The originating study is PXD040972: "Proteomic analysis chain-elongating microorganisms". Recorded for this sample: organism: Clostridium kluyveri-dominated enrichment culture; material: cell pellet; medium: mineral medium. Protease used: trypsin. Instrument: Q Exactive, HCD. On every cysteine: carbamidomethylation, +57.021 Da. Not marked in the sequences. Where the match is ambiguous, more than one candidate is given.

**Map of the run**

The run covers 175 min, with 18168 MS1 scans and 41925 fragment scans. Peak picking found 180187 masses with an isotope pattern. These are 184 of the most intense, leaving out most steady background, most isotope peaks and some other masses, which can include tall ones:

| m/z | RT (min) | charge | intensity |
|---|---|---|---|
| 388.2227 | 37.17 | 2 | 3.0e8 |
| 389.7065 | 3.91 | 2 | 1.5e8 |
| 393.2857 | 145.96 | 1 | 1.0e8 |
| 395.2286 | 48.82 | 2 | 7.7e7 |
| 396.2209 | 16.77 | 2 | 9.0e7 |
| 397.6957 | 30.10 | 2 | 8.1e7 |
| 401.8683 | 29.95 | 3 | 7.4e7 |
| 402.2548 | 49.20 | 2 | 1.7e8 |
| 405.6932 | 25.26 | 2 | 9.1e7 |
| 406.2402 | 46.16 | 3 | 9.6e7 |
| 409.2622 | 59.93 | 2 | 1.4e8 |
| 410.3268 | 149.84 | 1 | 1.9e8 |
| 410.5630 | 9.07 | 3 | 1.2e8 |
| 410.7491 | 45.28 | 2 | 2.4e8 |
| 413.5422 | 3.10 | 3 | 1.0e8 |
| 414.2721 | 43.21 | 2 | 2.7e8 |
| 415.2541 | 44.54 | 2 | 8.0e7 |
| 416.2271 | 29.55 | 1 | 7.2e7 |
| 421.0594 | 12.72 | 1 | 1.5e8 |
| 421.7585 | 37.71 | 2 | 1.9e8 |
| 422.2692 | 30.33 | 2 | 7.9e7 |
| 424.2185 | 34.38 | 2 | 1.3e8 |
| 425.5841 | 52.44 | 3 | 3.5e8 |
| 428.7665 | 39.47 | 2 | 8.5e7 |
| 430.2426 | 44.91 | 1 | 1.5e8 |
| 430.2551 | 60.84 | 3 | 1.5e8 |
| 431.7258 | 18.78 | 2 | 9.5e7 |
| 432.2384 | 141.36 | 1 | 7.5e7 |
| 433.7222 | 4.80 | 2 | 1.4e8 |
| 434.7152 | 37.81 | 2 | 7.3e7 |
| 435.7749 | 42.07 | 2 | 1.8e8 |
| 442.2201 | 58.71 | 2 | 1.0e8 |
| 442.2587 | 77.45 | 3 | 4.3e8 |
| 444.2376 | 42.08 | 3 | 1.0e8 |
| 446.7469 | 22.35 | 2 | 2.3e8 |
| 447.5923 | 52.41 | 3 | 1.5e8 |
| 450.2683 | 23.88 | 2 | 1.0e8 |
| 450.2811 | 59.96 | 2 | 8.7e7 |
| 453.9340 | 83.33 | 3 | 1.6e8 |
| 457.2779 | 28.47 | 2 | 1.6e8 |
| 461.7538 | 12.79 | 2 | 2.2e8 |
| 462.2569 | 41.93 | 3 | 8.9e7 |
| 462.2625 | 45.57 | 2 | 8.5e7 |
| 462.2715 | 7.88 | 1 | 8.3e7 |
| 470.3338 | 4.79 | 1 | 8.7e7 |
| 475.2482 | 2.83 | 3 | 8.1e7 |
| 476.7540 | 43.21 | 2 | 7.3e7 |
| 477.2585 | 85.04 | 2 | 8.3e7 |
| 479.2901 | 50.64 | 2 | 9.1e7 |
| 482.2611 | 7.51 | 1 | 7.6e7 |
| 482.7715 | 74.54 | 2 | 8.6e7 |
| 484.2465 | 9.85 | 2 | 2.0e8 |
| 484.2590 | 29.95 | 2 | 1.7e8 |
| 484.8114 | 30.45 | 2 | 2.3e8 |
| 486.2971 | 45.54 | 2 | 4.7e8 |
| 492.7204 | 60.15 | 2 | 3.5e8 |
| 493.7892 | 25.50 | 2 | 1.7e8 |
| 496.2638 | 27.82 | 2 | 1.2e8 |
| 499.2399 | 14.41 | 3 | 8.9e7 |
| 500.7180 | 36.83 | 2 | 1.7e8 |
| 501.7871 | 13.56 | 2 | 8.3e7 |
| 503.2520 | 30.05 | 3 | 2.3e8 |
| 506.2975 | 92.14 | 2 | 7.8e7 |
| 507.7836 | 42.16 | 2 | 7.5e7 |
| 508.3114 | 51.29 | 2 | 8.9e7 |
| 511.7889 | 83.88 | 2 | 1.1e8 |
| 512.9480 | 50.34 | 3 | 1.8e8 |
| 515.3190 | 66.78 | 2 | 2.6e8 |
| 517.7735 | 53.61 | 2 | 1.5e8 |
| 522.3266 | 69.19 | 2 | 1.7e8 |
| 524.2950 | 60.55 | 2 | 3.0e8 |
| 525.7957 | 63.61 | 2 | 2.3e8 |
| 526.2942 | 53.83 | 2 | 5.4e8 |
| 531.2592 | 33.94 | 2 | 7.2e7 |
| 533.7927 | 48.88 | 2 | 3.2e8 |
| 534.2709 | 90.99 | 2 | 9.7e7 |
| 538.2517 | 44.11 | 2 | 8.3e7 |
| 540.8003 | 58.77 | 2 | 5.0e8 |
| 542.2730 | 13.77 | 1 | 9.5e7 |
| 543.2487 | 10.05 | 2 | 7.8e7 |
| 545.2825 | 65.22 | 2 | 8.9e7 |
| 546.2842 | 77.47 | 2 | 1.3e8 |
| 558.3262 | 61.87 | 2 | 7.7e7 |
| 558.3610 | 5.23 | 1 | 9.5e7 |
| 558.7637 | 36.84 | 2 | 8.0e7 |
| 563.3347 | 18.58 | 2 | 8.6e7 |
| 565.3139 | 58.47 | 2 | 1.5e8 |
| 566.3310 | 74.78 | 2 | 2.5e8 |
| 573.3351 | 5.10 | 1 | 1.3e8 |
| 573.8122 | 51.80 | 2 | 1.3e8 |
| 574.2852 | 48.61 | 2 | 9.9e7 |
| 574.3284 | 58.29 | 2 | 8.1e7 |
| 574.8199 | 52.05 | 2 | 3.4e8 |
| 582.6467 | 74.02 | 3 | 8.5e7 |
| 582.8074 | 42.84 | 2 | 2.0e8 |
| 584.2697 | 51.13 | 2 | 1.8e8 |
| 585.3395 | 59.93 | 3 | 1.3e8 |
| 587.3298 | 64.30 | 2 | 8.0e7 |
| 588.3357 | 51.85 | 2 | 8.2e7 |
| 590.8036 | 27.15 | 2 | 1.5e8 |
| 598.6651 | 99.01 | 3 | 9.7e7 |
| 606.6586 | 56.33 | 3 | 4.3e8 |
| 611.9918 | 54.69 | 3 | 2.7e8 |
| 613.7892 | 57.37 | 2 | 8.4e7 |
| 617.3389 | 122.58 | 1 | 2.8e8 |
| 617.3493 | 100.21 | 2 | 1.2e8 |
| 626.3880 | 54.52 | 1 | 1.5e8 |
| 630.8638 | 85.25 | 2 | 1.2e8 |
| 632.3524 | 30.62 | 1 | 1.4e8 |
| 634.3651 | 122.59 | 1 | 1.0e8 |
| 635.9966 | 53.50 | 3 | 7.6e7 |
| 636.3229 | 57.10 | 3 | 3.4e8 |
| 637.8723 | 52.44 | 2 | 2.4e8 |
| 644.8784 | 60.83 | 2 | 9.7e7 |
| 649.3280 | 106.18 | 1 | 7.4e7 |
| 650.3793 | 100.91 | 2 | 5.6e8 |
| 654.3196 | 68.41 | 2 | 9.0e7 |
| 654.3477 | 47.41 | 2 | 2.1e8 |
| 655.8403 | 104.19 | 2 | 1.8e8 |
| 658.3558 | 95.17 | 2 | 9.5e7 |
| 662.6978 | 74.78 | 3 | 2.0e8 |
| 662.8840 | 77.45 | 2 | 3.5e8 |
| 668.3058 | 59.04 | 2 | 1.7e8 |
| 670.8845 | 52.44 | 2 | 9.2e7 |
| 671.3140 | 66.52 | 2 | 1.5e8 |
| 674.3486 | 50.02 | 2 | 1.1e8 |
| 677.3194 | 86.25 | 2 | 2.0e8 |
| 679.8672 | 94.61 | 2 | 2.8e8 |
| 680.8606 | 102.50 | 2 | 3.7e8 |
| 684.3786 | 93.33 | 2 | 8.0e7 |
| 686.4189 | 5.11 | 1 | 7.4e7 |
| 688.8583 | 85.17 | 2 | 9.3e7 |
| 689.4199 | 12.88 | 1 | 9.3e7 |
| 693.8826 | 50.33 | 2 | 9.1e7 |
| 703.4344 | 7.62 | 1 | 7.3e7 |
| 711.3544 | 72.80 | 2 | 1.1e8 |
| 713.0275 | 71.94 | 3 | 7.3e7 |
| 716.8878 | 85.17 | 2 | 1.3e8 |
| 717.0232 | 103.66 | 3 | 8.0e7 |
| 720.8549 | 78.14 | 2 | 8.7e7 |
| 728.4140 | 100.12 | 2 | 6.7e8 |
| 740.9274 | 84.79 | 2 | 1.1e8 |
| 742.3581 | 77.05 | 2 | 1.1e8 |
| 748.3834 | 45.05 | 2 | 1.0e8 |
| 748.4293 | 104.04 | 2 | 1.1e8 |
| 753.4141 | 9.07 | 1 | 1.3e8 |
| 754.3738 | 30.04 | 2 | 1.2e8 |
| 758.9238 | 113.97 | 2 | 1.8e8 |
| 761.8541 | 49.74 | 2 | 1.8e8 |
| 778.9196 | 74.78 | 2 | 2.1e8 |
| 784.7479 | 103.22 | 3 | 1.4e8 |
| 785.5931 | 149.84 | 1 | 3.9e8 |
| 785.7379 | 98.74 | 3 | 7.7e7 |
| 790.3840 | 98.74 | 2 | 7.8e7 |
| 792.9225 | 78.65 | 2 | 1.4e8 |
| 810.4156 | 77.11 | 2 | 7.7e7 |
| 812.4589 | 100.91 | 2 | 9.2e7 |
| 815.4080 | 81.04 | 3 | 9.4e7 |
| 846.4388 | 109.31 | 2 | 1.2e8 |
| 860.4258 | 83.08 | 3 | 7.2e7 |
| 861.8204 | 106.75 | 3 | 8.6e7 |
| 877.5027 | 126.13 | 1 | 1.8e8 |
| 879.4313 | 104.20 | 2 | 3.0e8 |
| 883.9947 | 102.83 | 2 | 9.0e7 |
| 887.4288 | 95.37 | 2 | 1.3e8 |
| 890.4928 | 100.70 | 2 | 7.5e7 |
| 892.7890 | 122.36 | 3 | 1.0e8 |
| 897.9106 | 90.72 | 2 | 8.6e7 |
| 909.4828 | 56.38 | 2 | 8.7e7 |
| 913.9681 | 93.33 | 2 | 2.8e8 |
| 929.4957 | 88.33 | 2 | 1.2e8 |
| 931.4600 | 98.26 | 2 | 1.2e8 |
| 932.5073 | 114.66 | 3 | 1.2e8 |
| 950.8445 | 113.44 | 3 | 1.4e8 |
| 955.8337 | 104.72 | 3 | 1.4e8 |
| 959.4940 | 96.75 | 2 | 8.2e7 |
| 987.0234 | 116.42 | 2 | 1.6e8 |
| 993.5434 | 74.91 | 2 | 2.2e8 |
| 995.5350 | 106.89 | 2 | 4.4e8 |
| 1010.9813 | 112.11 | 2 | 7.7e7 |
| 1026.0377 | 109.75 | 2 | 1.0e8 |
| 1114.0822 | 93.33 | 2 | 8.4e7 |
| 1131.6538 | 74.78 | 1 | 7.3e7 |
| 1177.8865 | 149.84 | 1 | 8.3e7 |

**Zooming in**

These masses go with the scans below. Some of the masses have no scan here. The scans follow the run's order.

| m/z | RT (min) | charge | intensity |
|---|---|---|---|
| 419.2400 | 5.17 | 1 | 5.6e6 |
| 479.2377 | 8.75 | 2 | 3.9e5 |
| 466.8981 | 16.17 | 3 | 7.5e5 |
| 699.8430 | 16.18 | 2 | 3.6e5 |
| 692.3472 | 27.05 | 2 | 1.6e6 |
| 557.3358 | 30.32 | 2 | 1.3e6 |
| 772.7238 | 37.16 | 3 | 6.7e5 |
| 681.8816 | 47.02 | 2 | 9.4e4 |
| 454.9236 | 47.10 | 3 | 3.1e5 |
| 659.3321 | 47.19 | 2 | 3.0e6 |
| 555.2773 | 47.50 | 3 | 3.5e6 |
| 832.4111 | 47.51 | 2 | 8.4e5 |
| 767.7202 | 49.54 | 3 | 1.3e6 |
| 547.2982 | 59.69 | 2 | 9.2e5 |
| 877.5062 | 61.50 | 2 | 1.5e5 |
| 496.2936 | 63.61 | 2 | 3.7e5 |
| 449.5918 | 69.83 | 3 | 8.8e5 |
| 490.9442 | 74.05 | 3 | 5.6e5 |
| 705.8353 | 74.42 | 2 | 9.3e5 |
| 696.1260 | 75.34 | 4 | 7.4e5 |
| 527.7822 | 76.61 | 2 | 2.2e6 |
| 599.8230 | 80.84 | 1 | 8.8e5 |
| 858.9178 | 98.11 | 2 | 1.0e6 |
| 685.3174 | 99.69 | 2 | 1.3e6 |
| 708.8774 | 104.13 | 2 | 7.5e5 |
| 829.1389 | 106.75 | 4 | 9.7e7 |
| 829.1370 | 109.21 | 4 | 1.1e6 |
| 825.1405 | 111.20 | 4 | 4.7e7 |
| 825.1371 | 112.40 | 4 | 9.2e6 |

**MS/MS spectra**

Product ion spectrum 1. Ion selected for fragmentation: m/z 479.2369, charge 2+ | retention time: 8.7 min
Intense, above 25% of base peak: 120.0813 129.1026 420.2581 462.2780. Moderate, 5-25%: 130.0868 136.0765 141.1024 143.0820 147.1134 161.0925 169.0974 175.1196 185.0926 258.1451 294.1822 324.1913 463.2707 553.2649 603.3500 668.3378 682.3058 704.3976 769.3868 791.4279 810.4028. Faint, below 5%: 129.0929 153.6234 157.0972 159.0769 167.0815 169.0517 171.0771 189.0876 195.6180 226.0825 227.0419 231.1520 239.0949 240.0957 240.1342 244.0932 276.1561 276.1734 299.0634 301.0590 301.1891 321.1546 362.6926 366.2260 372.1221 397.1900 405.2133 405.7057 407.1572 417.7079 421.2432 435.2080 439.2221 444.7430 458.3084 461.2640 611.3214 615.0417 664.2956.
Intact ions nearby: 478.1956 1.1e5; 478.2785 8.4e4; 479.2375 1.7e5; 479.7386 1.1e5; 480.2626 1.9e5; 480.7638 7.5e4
Peak assignments: 147.1134: y1 +K, 276.1561: y2 +E, 439.2221: y3 +Y, 553.2649: y4 +N, 682.3058: y5 +E, 810.4028: y6 +K, 405.7057: y6++, 276.1734: b2 +FK, 405.2133: b3 +E, 129.1026: y1-H2O, 130.0868: y1-NH3, 258.1451: y2-H2O, 664.2956: y5-H2O, 397.1900: y6-NH3++, 407.1572: internal ENY, 120.0813: Imm-F, 136.0765: Imm-Y
Match: FKENYEK (99%)

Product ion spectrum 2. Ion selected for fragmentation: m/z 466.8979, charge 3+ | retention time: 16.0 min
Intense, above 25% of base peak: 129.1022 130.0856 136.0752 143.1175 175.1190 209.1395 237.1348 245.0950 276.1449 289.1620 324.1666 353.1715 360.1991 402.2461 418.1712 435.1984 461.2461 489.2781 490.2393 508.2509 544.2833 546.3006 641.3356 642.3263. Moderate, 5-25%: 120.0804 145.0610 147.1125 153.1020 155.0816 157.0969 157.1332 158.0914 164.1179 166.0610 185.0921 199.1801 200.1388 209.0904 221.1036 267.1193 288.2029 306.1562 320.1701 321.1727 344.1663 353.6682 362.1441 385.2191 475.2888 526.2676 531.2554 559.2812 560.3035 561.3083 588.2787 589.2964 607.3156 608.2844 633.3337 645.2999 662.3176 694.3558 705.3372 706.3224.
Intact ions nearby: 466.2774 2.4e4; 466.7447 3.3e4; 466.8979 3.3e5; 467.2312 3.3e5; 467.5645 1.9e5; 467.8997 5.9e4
Peak assignments: 175.1190: y1 +R, 289.1620: y3 +GG, 360.1991: y4 +A, 461.2461: y5 +T, 608.2844: y6 +M[+15.9949], 705.3372: y7 +P, 353.1715: y7++, 237.1348: b2 +HV, 324.1666: b3 +S, 508.2509: b5 +PS, 607.3156: b6 +V, 694.3558: b7 +S, 158.0914: y1-NH3, 544.2833: y6-CH4SO, 641.3356: y7-CH4SO, 321.1727: y7-CH4SO++, 344.1663: y7-H2O++, 306.1562: b3-H2O, 490.2393: b5-H2O, 209.1395: a2
Match: HVSPSVSPM[+15.9949]TAGGR (99%)

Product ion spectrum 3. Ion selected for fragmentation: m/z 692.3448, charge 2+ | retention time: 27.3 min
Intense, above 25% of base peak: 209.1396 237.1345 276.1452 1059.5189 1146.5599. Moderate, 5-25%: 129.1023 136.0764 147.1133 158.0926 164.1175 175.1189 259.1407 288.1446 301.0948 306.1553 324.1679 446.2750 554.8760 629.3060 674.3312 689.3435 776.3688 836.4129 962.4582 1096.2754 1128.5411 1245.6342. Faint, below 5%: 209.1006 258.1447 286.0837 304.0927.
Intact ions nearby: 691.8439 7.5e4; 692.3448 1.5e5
Peak assignments: 175.1189: y1 +R, 689.3435: y7, 776.3688: y8 +S, 962.4582: y10 +SV, 1059.5189: y11 +P, 1146.5599: y12 +S, 1245.6342: y13 +V, 237.1345: b2 +HV, 324.1679: b3 +S, 158.0926: y1-NH3, 1128.5411: y12-H2O, 306.1553: b3-H2O, 209.1396: a2
Match: HVSPSVSPMTAGGR via the M+1 peak (99%)

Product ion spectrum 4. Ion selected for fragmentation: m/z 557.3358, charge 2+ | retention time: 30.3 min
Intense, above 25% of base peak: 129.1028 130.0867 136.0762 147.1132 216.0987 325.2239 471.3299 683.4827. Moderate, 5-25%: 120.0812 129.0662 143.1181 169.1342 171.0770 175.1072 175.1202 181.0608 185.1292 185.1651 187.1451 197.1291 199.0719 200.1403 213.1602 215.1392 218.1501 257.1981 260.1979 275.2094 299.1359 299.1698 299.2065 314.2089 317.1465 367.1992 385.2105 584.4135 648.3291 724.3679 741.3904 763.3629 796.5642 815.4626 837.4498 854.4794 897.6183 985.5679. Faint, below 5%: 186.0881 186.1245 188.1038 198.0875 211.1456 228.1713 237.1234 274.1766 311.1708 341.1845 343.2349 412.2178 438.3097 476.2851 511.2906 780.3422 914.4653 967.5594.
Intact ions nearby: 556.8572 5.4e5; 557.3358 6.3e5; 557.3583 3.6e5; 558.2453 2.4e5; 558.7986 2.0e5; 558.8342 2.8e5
Peak assignments: 147.1132: y1 +K, 260.1979: y2 +L, 815.4626: y7, 985.5679: y9 +GI, 186.1245: b2 +KG, 299.2065: b3 +I, 741.3904: b7, 854.4794: b8 +L, 967.5594: b9 +L, 129.1028: y1-H2O, 130.0867: y1-NH3, 724.3679: b7-NH3, 837.4498: b8-NH3
Match: KGIEQANLLK (99%)
Likely also present: TNTIVIPVKK/2 at m/z 556.86, with 216.0987: b2, 275.2094: y2, 317.1465: b3, 471.3299: y4, 584.4135: y5, 683.4827: y6, 796.5642: y7, 897.6183: y8

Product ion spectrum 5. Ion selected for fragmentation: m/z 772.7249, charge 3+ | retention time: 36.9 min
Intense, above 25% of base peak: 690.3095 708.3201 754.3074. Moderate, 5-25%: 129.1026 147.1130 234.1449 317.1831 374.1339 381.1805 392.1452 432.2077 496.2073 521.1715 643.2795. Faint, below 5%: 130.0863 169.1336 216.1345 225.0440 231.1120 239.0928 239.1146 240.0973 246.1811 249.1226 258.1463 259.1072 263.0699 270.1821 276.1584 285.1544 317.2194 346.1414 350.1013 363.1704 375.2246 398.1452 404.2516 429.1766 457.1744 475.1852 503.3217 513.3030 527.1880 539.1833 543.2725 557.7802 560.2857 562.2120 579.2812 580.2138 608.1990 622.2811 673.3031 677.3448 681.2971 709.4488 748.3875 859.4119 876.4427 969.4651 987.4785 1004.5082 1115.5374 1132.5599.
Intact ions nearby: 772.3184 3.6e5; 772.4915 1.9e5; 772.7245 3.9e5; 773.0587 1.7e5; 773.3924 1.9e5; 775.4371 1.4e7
Peak assignments: 147.1130: y1 +K, 276.1584: y2 +E, 375.2246: y3 +V, 677.3448: y6 +SNT, 748.3875: y7 +A, 876.4427: y8 +Q, 1004.5082: y9 +Q, 1132.5599: y10 +Q, 285.1544: b3 +LGN, 560.2857: b5 +M[+15.9949]K, 543.2725: b10++, 129.1026: y1-H2O, 130.0863: y1-NH3, 258.1463: y2-H2O, 859.4119: y8-NH3, 987.4785: y9-NH3, 1115.5374: y10-NH3, 557.7802: y10-H2O++
Match: LGNM[+15.9949]KPVNNTVQQQASNTVEK (90%)

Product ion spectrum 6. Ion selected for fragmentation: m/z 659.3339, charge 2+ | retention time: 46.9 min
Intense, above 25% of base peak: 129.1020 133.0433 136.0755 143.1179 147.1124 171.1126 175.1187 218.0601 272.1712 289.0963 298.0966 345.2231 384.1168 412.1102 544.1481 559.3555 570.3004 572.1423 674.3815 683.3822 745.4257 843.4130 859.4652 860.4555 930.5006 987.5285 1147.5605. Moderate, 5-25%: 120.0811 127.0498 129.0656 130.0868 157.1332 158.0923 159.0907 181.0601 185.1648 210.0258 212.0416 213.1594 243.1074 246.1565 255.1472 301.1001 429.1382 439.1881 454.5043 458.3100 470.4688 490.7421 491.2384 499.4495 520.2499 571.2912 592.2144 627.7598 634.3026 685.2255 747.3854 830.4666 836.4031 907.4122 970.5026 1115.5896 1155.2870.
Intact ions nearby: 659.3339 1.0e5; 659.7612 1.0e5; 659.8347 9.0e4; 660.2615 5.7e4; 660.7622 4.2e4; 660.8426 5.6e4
Peak assignments: 175.1187: y1 +R, 246.1565: y2 +A, 345.2231: y3 +V, 458.3100: y4 +I, 559.3555: y5 +T, 674.3815: y6 +D, 745.4257: y7 +A, 859.4652: y8 +N, 930.5006: y9 +A, 987.5285: y10 +G, 1147.5605: y11 +C, 171.1126: b2 +GI, 158.0923: y1-NH3, 970.5026: y10-NH3, 143.1179: a2, 243.1074: internal GAN, 289.0963: internal CGA, 133.0433: Imm-C(cam)
Match: GICGANADTIVAR (99%)

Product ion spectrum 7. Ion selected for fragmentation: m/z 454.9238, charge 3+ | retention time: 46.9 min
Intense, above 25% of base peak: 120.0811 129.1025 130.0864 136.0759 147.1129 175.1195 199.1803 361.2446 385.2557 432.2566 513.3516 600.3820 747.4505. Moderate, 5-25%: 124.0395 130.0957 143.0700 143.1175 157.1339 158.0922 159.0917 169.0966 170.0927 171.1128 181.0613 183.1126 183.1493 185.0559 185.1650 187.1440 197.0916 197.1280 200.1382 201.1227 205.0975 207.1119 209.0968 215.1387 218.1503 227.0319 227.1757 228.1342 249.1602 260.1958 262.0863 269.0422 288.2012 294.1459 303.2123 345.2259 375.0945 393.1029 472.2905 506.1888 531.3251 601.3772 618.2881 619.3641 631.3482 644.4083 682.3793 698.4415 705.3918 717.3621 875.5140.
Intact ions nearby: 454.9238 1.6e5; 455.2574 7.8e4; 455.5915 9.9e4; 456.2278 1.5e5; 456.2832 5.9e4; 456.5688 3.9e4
Peak assignments: 147.1129: y1 +K, 303.2123: y2 +R, 513.3516: y4 +PI, 600.3820: y5 +S, 747.4505: y6 +F, 875.5140: y7 +Q, 227.1757: b2 +IL, 129.1025: y1-H2O, 130.0864: y1-NH3, 200.1382: y3-NH3++, 199.1803: a2, 120.0811: Imm-F
Match: ILNM[+15.9949]QFSPIRK (99%)

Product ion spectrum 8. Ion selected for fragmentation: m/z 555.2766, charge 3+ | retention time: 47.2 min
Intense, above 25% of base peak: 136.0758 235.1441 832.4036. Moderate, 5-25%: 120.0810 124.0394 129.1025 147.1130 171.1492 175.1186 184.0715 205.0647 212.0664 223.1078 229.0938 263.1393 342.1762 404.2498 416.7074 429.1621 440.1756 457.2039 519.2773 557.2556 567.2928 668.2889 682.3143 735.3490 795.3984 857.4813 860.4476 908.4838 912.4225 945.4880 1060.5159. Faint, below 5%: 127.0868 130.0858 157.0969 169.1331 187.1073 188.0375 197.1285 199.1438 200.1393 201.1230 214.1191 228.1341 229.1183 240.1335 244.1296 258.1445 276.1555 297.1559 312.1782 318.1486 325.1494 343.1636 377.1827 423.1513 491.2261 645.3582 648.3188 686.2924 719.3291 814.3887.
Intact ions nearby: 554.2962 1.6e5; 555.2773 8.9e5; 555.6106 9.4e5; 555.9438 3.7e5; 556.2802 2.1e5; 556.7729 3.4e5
Peak assignments: 147.1130: y1 +K, 276.1555: y2 +E, 404.2498: y3 +K, 519.2773: y4 +D, 648.3188: y5 +E, 735.3490: y6 +S, 416.7074: y7++ +P, 945.4880: y8 +L, 1060.5159: y9 +D, 263.1393: b2 +YV, 377.1827: b3 +N, 491.2261: b4 +N, 719.3291: b6 +LD, 129.1025: y1-H2O, 130.0858: y1-NH3, 258.1445: y2-H2O, 814.3887: y7-H2O, 235.1441: a2, 200.1393: internal NL-CO, 201.1230: internal LD-CO, 214.1191: internal VN, 228.1341: internal NL, 229.0938: internal NN, 229.1183: internal LD, 244.1296: internal DK, 342.1762: internal NNL, 343.1636: internal NLD, 429.1621: internal PSED, 457.2039: internal NNLD, 557.2556: internal PSEDK, 136.0758: Imm-Y
Match: YVNNLDLPSEDKEK (99%)

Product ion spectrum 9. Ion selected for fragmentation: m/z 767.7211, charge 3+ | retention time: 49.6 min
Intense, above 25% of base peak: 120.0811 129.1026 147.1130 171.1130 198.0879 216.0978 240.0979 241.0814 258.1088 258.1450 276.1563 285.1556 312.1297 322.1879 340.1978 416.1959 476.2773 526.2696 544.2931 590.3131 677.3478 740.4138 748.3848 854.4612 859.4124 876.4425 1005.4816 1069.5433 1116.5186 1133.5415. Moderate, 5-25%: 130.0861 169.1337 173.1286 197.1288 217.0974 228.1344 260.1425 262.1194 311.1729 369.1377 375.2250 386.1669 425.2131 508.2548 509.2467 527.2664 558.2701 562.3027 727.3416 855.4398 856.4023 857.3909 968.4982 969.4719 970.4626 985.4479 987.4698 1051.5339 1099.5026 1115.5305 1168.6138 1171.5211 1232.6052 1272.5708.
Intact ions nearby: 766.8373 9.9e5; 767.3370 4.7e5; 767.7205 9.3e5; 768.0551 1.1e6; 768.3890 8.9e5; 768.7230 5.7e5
Relative to scan 5, the neutral mass is about 15.01 Da lighter. Recurring here: that scan's b3, y1, y2, y3, y6, y7 and y8.
Peak assignments: 147.1130: y1 +K, 276.1563: y2 +E, 375.2250: y3 +V, 476.2773: y4 +T, 590.3131: y5 +N, 677.3478: y6 +S, 748.3848: y7 +A, 876.4425: y8 +Q, 1005.4816: y9 +Q[+0.9840], 1133.5415: y10 +Q, 1232.6052: y11 +V, 171.1130: b2 +LG, 285.1556: b3 +N, 416.1959: b4 +M, 544.2931: b5 +K, 740.4138: b7 +PV, 854.4612: b8 +N, 968.4982: b9 +N, 1069.5433: b10 +T, 1168.6138: b11 +V, 129.1026: y1-H2O, 130.0861: y1-NH3, 258.1450: y2-H2O, 859.4124: y8-NH3, 987.4698: y9-H2O, 1115.5305: y10-H2O, 1116.5186: y10-NH3, 558.2701: y10-H2O++, 527.2664: b5-NH3, 1051.5339: b10-H2O, 526.2696: b10-H2O++, 169.1337: internal PV-CO, 197.1288: internal PV, 198.0879: internal NT-H2O, 216.0978: internal NT, 228.1344: internal VQ, 258.1088: internal QQ[+0.9840], 260.1425: internal MK, 311.1729: internal PVN, 386.1669: internal QQ[+0.9840]Q, 425.2131: internal PVNN
Match: LGNMKPVNNTVQQ[+0.9840]QASNTVEK (95%)

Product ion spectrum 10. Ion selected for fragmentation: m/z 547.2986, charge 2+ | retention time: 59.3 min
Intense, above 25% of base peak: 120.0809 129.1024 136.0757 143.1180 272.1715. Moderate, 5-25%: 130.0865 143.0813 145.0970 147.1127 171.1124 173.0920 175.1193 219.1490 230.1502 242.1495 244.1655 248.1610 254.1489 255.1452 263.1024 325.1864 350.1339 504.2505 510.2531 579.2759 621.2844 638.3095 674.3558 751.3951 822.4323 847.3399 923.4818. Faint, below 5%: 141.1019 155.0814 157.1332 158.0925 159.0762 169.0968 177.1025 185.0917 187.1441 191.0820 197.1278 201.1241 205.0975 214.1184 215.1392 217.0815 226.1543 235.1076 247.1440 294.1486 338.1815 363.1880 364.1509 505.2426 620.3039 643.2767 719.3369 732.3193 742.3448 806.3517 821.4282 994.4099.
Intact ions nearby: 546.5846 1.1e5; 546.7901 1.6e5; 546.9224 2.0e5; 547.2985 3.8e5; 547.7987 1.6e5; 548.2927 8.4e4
Peak assignments: 147.1127: y1 +K, 248.1610: y2 +T, 363.1880: y3 +D, 510.2531: y4 +F, 638.3095: y5 +Q, 751.3951: y6 +I, 822.4323: y7 +A, 923.4818: y8 +T, 171.1124: b2 +GI, 129.1024: y1-H2O, 130.0865: y1-NH3, 230.1502: y2-H2O, 620.3039: y5-H2O, 621.2844: y5-NH3, 254.1489: b3-H2O, 325.1864: b4-H2O, 143.1180: a2, 244.1655: a3, 145.0970: internal TA-CO, 155.0814: internal TA-H2O, 173.0920: internal TA, 187.1441: internal IT-CO, 197.1278: internal IT-H2O, 215.1392: internal IT, 217.0815: internal DT, 235.1076: internal FD-CO, 242.1495: internal IQ, 263.1024: internal FD, 364.1509: internal FDT, 120.0809: Imm-F
Match: GITAIQFDTK (99%)

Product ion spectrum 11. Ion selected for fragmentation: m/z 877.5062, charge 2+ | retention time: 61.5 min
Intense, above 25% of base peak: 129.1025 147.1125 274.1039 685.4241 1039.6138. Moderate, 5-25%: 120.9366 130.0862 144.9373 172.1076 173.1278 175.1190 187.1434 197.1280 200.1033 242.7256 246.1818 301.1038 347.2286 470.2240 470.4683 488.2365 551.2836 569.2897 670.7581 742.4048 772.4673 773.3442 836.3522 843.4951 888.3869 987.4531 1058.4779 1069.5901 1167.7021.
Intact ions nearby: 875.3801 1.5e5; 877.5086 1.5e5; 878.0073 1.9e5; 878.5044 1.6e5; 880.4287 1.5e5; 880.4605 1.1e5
Peak assignments: 147.1125: y1 +K, 246.1818: y2 +V, 347.2286: y3 +T, 685.4241: y7, 843.4951: y9 +AS, 1039.6138: y11 +PV, 1167.7021: y12 +K, 274.1039: b3 +GDT, 488.2365: b5 +IT, 1069.5901: b11, 129.1025: y1-H2O, 130.0862: y1-NH3, 470.2240: b5-H2O, 569.2897: b6-H2O, 197.1280: internal PV
Match: GDTITVKPVASPGIATVK (99%)

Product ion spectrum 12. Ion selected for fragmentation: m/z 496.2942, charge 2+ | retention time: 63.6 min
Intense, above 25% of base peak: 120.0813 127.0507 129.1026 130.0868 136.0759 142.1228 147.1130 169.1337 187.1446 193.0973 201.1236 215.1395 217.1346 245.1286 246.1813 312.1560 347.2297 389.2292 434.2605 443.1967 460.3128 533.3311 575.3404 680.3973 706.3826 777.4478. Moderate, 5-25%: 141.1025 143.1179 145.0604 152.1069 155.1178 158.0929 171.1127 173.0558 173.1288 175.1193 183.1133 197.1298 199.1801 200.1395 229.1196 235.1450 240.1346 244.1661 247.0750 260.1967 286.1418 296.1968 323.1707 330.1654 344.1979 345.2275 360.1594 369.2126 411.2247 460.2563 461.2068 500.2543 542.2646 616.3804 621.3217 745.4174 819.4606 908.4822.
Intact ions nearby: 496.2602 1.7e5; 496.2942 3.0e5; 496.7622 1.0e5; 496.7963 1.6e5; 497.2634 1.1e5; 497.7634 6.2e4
Peak assignments: 147.1130: y1 +K, 260.1967: y2 +L, 347.2297: y3 +S, 434.2605: y4 +S, 533.3311: y5 +V, 680.3973: y6 +F, 777.4478: y7 +P, 389.2292: y7++, 215.1395: b2 +LT, 129.1026: y1-H2O, 130.0868: y1-NH3, 197.1298: b2-H2O, 187.1446: a2, 344.1979: internal PFV, 120.0813: Imm-F
Match: LTPFVSSLK (99%)

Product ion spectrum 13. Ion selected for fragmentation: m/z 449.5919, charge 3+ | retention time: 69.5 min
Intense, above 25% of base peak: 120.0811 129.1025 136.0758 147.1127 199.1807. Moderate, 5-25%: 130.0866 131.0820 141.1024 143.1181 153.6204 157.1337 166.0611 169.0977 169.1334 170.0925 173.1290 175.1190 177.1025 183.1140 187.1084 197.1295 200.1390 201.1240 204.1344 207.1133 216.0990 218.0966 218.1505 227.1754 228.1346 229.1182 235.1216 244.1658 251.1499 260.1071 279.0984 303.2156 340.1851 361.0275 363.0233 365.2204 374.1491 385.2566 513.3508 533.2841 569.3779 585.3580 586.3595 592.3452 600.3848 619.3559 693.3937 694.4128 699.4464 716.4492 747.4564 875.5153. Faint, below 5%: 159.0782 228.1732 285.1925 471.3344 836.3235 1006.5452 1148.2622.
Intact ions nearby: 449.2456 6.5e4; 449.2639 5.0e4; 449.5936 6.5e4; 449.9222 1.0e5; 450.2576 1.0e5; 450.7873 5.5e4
Compared with scan 7, this peptide measures about 16.00 Da lighter. Recurring here: scan 7's b2, y1, y2, y4, y5, y6 and y7.
Peak assignments: 147.1127: y1 +K, 303.2156: y2 +R, 513.3508: y4 +PI, 600.3848: y5 +S, 747.4564: y6 +F, 875.5153: y7 +Q, 1006.5452: y8 +M, 227.1754: b2 +IL, 129.1025: y1-H2O, 130.0866: y1-NH3, 200.1390: y3-NH3++, 365.2204: y6-H2O++, 199.1807: a2, 374.1491: internal NMQ, 120.0811: Imm-F
Match: ILNMQFSPIRK (99%)

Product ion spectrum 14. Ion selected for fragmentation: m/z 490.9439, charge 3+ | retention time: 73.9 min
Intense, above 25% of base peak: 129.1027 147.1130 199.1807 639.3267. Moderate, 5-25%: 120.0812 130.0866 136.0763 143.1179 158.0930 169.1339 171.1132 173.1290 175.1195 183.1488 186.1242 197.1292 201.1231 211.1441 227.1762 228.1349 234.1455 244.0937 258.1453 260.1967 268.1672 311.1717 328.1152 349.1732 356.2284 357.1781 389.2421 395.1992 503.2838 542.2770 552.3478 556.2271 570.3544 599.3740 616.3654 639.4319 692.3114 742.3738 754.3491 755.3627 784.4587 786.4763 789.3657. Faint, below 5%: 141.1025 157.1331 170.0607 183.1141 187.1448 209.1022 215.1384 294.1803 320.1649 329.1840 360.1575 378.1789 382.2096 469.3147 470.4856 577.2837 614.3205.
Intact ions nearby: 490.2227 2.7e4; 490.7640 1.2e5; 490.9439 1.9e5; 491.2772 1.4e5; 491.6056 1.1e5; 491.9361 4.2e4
Peak assignments: 147.1130: y1 +K, 260.1967: y2 +I, 389.2421: y3 +E, 503.2838: y4 +N, 616.3654: y5 +I, 786.4763: y7 +GL, 171.1132: b2 +IG, 614.3205: b6, 742.3738: b8 +AG, 129.1027: y1-H2O, 130.0866: y1-NH3, 356.2284: y6-H2O++, 141.1025: b3-H2O++, 143.1179: a2, 357.1781: internal INE
Match: IGKDEAAGLINEIK (99%)

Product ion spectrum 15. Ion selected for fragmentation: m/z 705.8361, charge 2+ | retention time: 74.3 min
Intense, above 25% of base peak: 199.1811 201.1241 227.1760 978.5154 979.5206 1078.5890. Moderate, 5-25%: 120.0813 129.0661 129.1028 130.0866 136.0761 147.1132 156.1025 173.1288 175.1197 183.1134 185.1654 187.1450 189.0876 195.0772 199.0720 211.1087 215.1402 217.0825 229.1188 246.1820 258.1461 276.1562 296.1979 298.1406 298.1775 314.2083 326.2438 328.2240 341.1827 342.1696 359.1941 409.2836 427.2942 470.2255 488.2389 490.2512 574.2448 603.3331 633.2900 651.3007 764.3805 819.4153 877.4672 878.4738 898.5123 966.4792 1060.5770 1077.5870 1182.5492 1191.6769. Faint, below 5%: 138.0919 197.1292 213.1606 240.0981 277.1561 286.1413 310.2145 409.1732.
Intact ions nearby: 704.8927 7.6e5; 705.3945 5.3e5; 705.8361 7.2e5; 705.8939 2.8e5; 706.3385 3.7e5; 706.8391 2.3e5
Peak assignments: 147.1132: y1 +K, 246.1820: y2 +V, 490.2512: y4 +DE, 603.3331: y5 +L, 819.4153: y7 +DT, 966.4792: y8 +F, 1182.5492: y10 +SE, 229.1188: b2 +EV, 129.1028: y1-H2O, 130.0866: y1-NH3, 211.1087: b2-H2O, 298.1406: b3-H2O, 201.1241: a2, 120.0813: Imm-F
Match: EVSEFDTLDEVK (99%)

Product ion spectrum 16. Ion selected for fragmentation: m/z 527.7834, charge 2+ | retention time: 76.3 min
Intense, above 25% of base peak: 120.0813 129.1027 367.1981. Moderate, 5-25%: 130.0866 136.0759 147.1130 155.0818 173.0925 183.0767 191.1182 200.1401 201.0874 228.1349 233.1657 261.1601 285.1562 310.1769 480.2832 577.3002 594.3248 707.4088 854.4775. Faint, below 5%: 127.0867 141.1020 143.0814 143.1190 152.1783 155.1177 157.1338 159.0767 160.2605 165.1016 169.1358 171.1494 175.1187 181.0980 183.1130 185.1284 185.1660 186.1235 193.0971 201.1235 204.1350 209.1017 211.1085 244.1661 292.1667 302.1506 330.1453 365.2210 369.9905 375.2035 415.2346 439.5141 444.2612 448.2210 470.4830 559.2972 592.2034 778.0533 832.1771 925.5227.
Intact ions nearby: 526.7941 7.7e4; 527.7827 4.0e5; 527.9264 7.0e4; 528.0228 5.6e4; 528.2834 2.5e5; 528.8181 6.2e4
Peak assignments: 147.1130: y1 +K, 310.1769: y2 +Y, 367.1981: y3 +G, 480.2832: y4 +I, 594.3248: y5 +N, 707.4088: y6 +L, 854.4775: y7 +F, 925.5227: y8 +A, 201.0874: b2 +EA, 129.1027: y1-H2O, 130.0866: y1-NH3, 292.1667: y2-H2O, 577.3002: y5-NH3, 183.0767: b2-H2O, 330.1453: b3-H2O, 173.0925: a2, 200.1401: internal LN-CO, 228.1349: internal LN, 233.1657: internal FL-CO, 261.1601: internal FL, 285.1562: internal NIG, 375.2035: internal FLN, 448.2210: internal NIGY, 120.0813: Imm-F, 136.0759: Imm-Y
Match: EAFLNIGYK (99%)

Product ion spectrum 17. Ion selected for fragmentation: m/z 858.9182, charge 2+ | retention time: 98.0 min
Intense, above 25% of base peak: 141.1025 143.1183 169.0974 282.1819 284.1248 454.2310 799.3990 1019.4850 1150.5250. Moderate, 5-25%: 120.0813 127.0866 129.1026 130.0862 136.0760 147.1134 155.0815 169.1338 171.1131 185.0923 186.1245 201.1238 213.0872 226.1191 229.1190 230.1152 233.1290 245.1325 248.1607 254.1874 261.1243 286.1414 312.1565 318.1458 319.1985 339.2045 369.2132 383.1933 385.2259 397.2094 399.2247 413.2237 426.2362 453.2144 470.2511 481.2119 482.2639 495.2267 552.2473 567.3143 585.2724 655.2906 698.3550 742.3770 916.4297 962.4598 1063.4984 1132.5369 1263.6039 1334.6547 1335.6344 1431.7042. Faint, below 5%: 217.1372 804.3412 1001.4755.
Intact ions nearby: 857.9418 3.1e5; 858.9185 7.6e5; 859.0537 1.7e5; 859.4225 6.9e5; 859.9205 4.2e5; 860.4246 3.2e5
Peak assignments: 147.1134: y1 +K, 248.1607: y2 +T, 319.1985: y3 +A, 482.2639: y4 +Y, 742.3770: y6 +PY, 799.3990: y7 +G, 962.4598: y8 +Y, 1019.4850: y9 +G, 1150.5250: y10 +M, 1263.6039: y11 +I, 1334.6547: y12 +A, 1431.7042: y13 +P, 171.1131: b2 +GL, 286.1414: b3 +D, 383.1933: b4 +P, 454.2310: b5 +A, 567.3143: b6 +I, 698.3550: b7 +M, 129.1026: y1-H2O, 130.0862: y1-NH3, 1001.4755: y9-H2O, 143.1183: a2, 426.2362: a5, 127.0866: internal GP-CO, 141.1025: internal PA-CO, 155.0815: internal GP, 169.0974: internal PA, 185.0923: internal DP-CO, 201.1238: internal LD-CO, 213.0872: internal DP, 217.1372: internal IM-CO, 229.1190: internal LD, 233.1290: internal PY-CO, 245.1325: internal IM, 261.1243: internal PY, 282.1819: internal PAI, 284.1248: internal DPA, 318.1458: internal YGP, 397.2094: internal LDPA, 413.2237: internal PAIM, 481.2119: internal YGPY, 495.2267: internal PYYA, 136.0760: Imm-Y
Match: GLDPAIMGYGPYYATK (99%)

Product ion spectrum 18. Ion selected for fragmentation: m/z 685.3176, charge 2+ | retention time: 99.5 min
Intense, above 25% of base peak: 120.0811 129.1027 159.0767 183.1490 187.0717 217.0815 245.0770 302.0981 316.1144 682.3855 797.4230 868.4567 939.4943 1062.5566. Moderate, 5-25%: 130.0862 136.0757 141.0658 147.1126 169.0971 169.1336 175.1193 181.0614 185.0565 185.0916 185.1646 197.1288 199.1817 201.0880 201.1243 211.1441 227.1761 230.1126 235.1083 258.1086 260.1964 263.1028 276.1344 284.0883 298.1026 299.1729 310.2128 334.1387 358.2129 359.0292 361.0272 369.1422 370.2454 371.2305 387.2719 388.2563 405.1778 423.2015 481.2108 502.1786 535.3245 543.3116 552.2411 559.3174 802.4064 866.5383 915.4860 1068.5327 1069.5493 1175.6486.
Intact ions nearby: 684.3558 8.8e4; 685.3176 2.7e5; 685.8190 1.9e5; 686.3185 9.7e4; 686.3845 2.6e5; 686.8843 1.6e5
Peak assignments: 147.1126: y1 +K, 260.1964: y2 +L, 388.2563: y3 +Q, 535.3245: y4 +F, 682.3855: y5 +F, 797.4230: y6 +D, 868.4567: y7 +A, 939.4943: y8 +A, 1068.5327: y9 +E, 187.0717: b2 +DA, 302.0981: b3 +D, 502.1786: b5 +EA, 129.1027: y1-H2O, 130.0862: y1-NH3, 370.2454: y3-H2O, 371.2305: y3-NH3, 284.0883: b3-H2O, 159.0767: a2, 201.0880: internal EA, 217.0815: internal DE-CO, 235.1083: internal DF-CO, 245.0770: internal DE, 258.1086: internal AAD, 263.1028: internal DF, 276.1344: internal FQ, 298.1026: internal ADE-H2O, 316.1144: internal ADE, 334.1387: internal ADF, 405.1778: internal AADF, 423.2015: internal FFQ, 481.2108: internal ADFF, 120.0811: Imm-F
Match: DADEAADFFQLK (99%)

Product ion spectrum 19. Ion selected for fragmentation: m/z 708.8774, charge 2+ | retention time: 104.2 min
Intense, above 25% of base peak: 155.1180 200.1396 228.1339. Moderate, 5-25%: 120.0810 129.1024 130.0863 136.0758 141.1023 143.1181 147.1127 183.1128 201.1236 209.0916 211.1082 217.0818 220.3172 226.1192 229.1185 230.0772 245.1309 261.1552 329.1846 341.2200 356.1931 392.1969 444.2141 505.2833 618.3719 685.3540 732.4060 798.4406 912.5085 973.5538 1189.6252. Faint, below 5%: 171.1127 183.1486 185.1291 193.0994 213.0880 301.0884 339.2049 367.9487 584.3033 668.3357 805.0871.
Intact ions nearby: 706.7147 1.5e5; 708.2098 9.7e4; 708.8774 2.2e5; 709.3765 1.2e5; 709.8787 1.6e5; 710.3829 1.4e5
Peak assignments: 147.1127: y1 +K, 261.1552: y2 +N, 392.1969: y3 +M, 505.2833: y4 +L, 618.3719: y5 +L, 732.4060: y6 +N, 973.5538: y8 +LQ, 1189.6252: y10 +TD, 228.1339: b2 +NI, 329.1846: b3 +T, 444.2141: b4 +D, 685.3540: b6 +LQ, 129.1024: y1-H2O, 130.0863: y1-NH3, 211.1082: b2-NH3, 668.3357: b6-NH3, 200.1396: a2, 201.1236: internal DL-CO, 217.0818: internal TD, 229.1185: internal DL, 245.1309: internal LM, 341.2200: internal NLL, 356.1931: internal LQN
Match: NITDLQNLLMNK (99%)

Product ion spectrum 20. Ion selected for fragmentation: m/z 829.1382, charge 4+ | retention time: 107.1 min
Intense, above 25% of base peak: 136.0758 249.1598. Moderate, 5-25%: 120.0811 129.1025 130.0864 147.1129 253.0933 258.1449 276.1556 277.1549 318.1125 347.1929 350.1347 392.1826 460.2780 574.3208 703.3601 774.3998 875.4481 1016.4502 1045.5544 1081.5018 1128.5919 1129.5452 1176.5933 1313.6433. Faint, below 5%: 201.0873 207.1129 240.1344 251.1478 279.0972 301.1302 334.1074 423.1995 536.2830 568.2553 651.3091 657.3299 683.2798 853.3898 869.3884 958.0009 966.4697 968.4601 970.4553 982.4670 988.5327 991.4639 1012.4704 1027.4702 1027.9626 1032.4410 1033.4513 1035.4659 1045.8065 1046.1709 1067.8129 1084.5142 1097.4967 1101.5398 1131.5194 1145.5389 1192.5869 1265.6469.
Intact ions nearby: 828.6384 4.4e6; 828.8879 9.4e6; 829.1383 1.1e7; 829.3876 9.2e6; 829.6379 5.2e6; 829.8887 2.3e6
Peak assignments: 147.1129: y1 +K, 276.1556: y2 +E, 347.1929: y3 +A, 460.2780: y4 +L, 574.3208: y5 +N, 703.3601: y6 +E, 774.3998: y7 +A, 875.4481: y8 +T, 988.5327: y9 +I, 1045.5544: y10 +G, 1176.5933: y11 +M, 1313.6433: y12 +H, 657.3299: y12++, 853.3898: y15++ +NDY, 129.1025: y1-H2O, 130.0864: y1-NH3, 258.1449: y2-H2O, 201.0873: internal AE, 279.0972: internal DY, 301.1302: internal YH, 120.0811: Imm-F, 136.0758: Imm-Y
Match: LVDSM[+15.9949]IEDGLWDAFNDYHMGITAENLAEK (85%)

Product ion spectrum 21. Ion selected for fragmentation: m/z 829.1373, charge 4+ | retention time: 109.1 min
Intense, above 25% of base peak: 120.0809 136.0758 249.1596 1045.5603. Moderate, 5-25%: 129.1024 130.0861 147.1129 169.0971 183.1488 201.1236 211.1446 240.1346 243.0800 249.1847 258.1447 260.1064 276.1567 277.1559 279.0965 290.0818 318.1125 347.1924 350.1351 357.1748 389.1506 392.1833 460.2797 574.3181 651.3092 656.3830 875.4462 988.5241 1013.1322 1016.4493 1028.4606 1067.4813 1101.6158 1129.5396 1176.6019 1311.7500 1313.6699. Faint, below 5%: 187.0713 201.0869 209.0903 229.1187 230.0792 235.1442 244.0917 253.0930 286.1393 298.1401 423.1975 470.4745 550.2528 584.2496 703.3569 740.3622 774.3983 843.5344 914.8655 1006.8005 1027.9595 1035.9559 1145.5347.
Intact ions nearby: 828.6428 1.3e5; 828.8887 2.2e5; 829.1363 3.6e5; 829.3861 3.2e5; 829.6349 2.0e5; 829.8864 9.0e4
The same precursor as scan 20, but 2 min later. Recurring here: scan 20's y5, y6, y7, y8, y9, y10, y11 and y12.
Peak assignments: 147.1129: y1 +K, 276.1567: y2 +E, 347.1924: y3 +A, 460.2797: y4 +L, 574.3181: y5 +N, 703.3569: y6 +E, 774.3983: y7 +A, 875.4462: y8 +T, 988.5241: y9 +I, 1045.5603: y10 +G, 1176.6019: y11 +M, 1313.6699: y12 +H, 1067.4813: y28+++, 129.1024: y1-H2O, 130.0861: y1-NH3, 258.1447: y2-H2O, 187.0713: internal DA, 201.0869: internal AE, 230.0792: internal ND, 244.0917: internal EN, 279.0965: internal DY, 286.1393: internal DGL, 357.1748: internal ENL, 120.0809: Imm-F, 136.0758: Imm-Y
Match: LVDSM[+15.9949]IEDGLWDAFNDYHMGITAENLAEK (75%); else LVDSMIEDGLWDAFNDYHM[+15.9949]GITAENLAEK (15%)
These differ only in where the modification sits.

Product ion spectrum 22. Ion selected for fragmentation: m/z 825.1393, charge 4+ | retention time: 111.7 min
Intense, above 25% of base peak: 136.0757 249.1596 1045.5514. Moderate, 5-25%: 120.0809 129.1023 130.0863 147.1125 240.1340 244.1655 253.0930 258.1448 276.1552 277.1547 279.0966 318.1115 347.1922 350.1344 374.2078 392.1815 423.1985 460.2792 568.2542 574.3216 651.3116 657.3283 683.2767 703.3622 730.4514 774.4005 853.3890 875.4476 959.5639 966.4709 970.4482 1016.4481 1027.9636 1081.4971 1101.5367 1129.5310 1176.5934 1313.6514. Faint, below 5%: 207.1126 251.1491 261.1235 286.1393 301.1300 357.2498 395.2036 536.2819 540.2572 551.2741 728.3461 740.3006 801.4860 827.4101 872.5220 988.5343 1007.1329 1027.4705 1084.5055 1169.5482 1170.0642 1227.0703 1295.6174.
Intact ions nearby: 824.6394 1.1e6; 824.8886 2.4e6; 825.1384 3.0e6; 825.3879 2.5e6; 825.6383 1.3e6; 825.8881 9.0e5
Relative to scan 20, this peptide measures about 16.00 Da lighter. Recurring here: scan 20's y7, y8, y9, y10, y11, y12, y12++ and y15++.
Peak assignments: 147.1125: y1 +K, 276.1552: y2 +E, 347.1922: y3 +A, 460.2792: y4 +L, 574.3216: y5 +N, 703.3622: y6 +E, 774.4005: y7 +A, 875.4476: y8 +T, 988.5343: y9 +I, 1045.5514: y10 +G, 1176.5934: y11 +M, 1313.6514: y12 +H, 657.3283: y12++, 853.3890: y15++ +NDY, 1169.5482: y20++, 129.1023: y1-H2O, 130.0863: y1-NH3, 258.1448: y2-H2O, 279.0966: internal DY, 286.1393: internal DGL, 301.1300: internal YH, 120.0809: Imm-F, 136.0757: Imm-Y
Match: LVDSMIEDGLWDAFNDYHMGITAENLAEK (90%)

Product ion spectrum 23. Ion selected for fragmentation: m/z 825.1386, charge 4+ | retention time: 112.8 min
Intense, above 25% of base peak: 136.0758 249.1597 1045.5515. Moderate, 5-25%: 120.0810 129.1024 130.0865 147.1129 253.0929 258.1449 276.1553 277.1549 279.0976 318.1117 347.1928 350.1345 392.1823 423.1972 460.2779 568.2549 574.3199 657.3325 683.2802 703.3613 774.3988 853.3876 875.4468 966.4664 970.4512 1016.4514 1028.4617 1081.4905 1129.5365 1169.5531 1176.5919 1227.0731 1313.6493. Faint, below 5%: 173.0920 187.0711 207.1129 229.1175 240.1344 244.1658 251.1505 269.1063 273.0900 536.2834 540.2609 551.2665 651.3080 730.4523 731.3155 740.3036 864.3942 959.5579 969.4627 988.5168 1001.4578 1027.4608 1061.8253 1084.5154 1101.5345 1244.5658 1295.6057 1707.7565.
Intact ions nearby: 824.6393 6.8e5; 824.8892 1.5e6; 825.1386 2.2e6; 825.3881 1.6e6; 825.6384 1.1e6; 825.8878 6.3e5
Same precursor as scan 22. The peaks in common include scan 22's y7, y8, y10, y11, y12, y12++, y15++ and y20++.
Peak assignments: 147.1129: y1 +K, 276.1553: y2 +E, 347.1928: y3 +A, 460.2779: y4 +L, 574.3199: y5 +N, 703.3613: y6 +E, 774.3988: y7 +A, 875.4468: y8 +T, 1045.5515: y10 +GI, 1176.5919: y11 +M, 1313.6493: y12 +H, 657.3325: y12++, 853.3876: y15++ +NDY, 1169.5531: y20++, 129.1024: y1-H2O, 130.0865: y1-NH3, 258.1449: y2-H2O, 173.0920: internal TA, 187.0711: internal DA, 269.1063: internal HM, 279.0976: internal DY, 120.0810: Imm-F, 136.0758: Imm-Y
Match: LVDSMIEDGLWDAFNDYHMGITAENLAEK (90%)

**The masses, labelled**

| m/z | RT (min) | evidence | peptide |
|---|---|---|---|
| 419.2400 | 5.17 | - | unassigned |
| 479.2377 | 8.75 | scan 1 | FKENYEK |
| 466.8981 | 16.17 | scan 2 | HVSPSVSPM[+15.9949]TAGGR |
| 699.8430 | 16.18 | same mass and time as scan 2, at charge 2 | HVSPSVSPM[+15.9949]TAGGR |
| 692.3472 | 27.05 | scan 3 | HVSPSVSPMTAGGR via the M+1 peak |
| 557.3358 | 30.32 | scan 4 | KGIEQANLLK |
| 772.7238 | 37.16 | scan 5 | LGNM[+15.9949]KPVNNTVQQQASNTVEK |
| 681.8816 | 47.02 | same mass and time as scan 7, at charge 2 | ILNM[+15.9949]QFSPIRK |
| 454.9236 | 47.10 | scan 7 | ILNM[+15.9949]QFSPIRK |
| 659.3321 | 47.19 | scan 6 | GICGANADTIVAR |
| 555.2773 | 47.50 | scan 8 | YVNNLDLPSEDKEK |
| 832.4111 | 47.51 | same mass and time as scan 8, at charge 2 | YVNNLDLPSEDKEK |
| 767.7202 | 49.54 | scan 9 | LGNMKPVNNTVQQ[+0.9840]QASNTVEK |
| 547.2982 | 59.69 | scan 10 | GITAIQFDTK |
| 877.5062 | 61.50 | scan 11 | GDTITVKPVASPGIATVK |
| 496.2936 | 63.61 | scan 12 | LTPFVSSLK |
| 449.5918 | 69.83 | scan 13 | ILNMQFSPIRK |
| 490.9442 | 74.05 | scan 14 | IGKDEAAGLINEIK |
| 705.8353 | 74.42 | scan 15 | EVSEFDTLDEVK |
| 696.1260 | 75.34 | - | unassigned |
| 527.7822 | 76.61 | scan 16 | EAFLNIGYK |
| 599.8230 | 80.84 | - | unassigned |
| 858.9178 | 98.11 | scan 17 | GLDPAIMGYGPYYATK |
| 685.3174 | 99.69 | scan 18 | DADEAADFFQLK |
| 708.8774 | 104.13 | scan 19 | NITDLQNLLMNK |
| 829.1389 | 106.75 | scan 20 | LVDSM[+15.9949]IEDGLWDAFNDYHMGITAENLAEK |
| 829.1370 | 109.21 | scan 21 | LVDSM[+15.9949]IEDGLWDAFNDYHMGITAENLAEK (site uncertain) |
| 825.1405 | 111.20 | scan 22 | LVDSMIEDGLWDAFNDYHMGITAENLAEK |
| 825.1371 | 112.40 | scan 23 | LVDSMIEDGLWDAFNDYHMGITAENLAEK |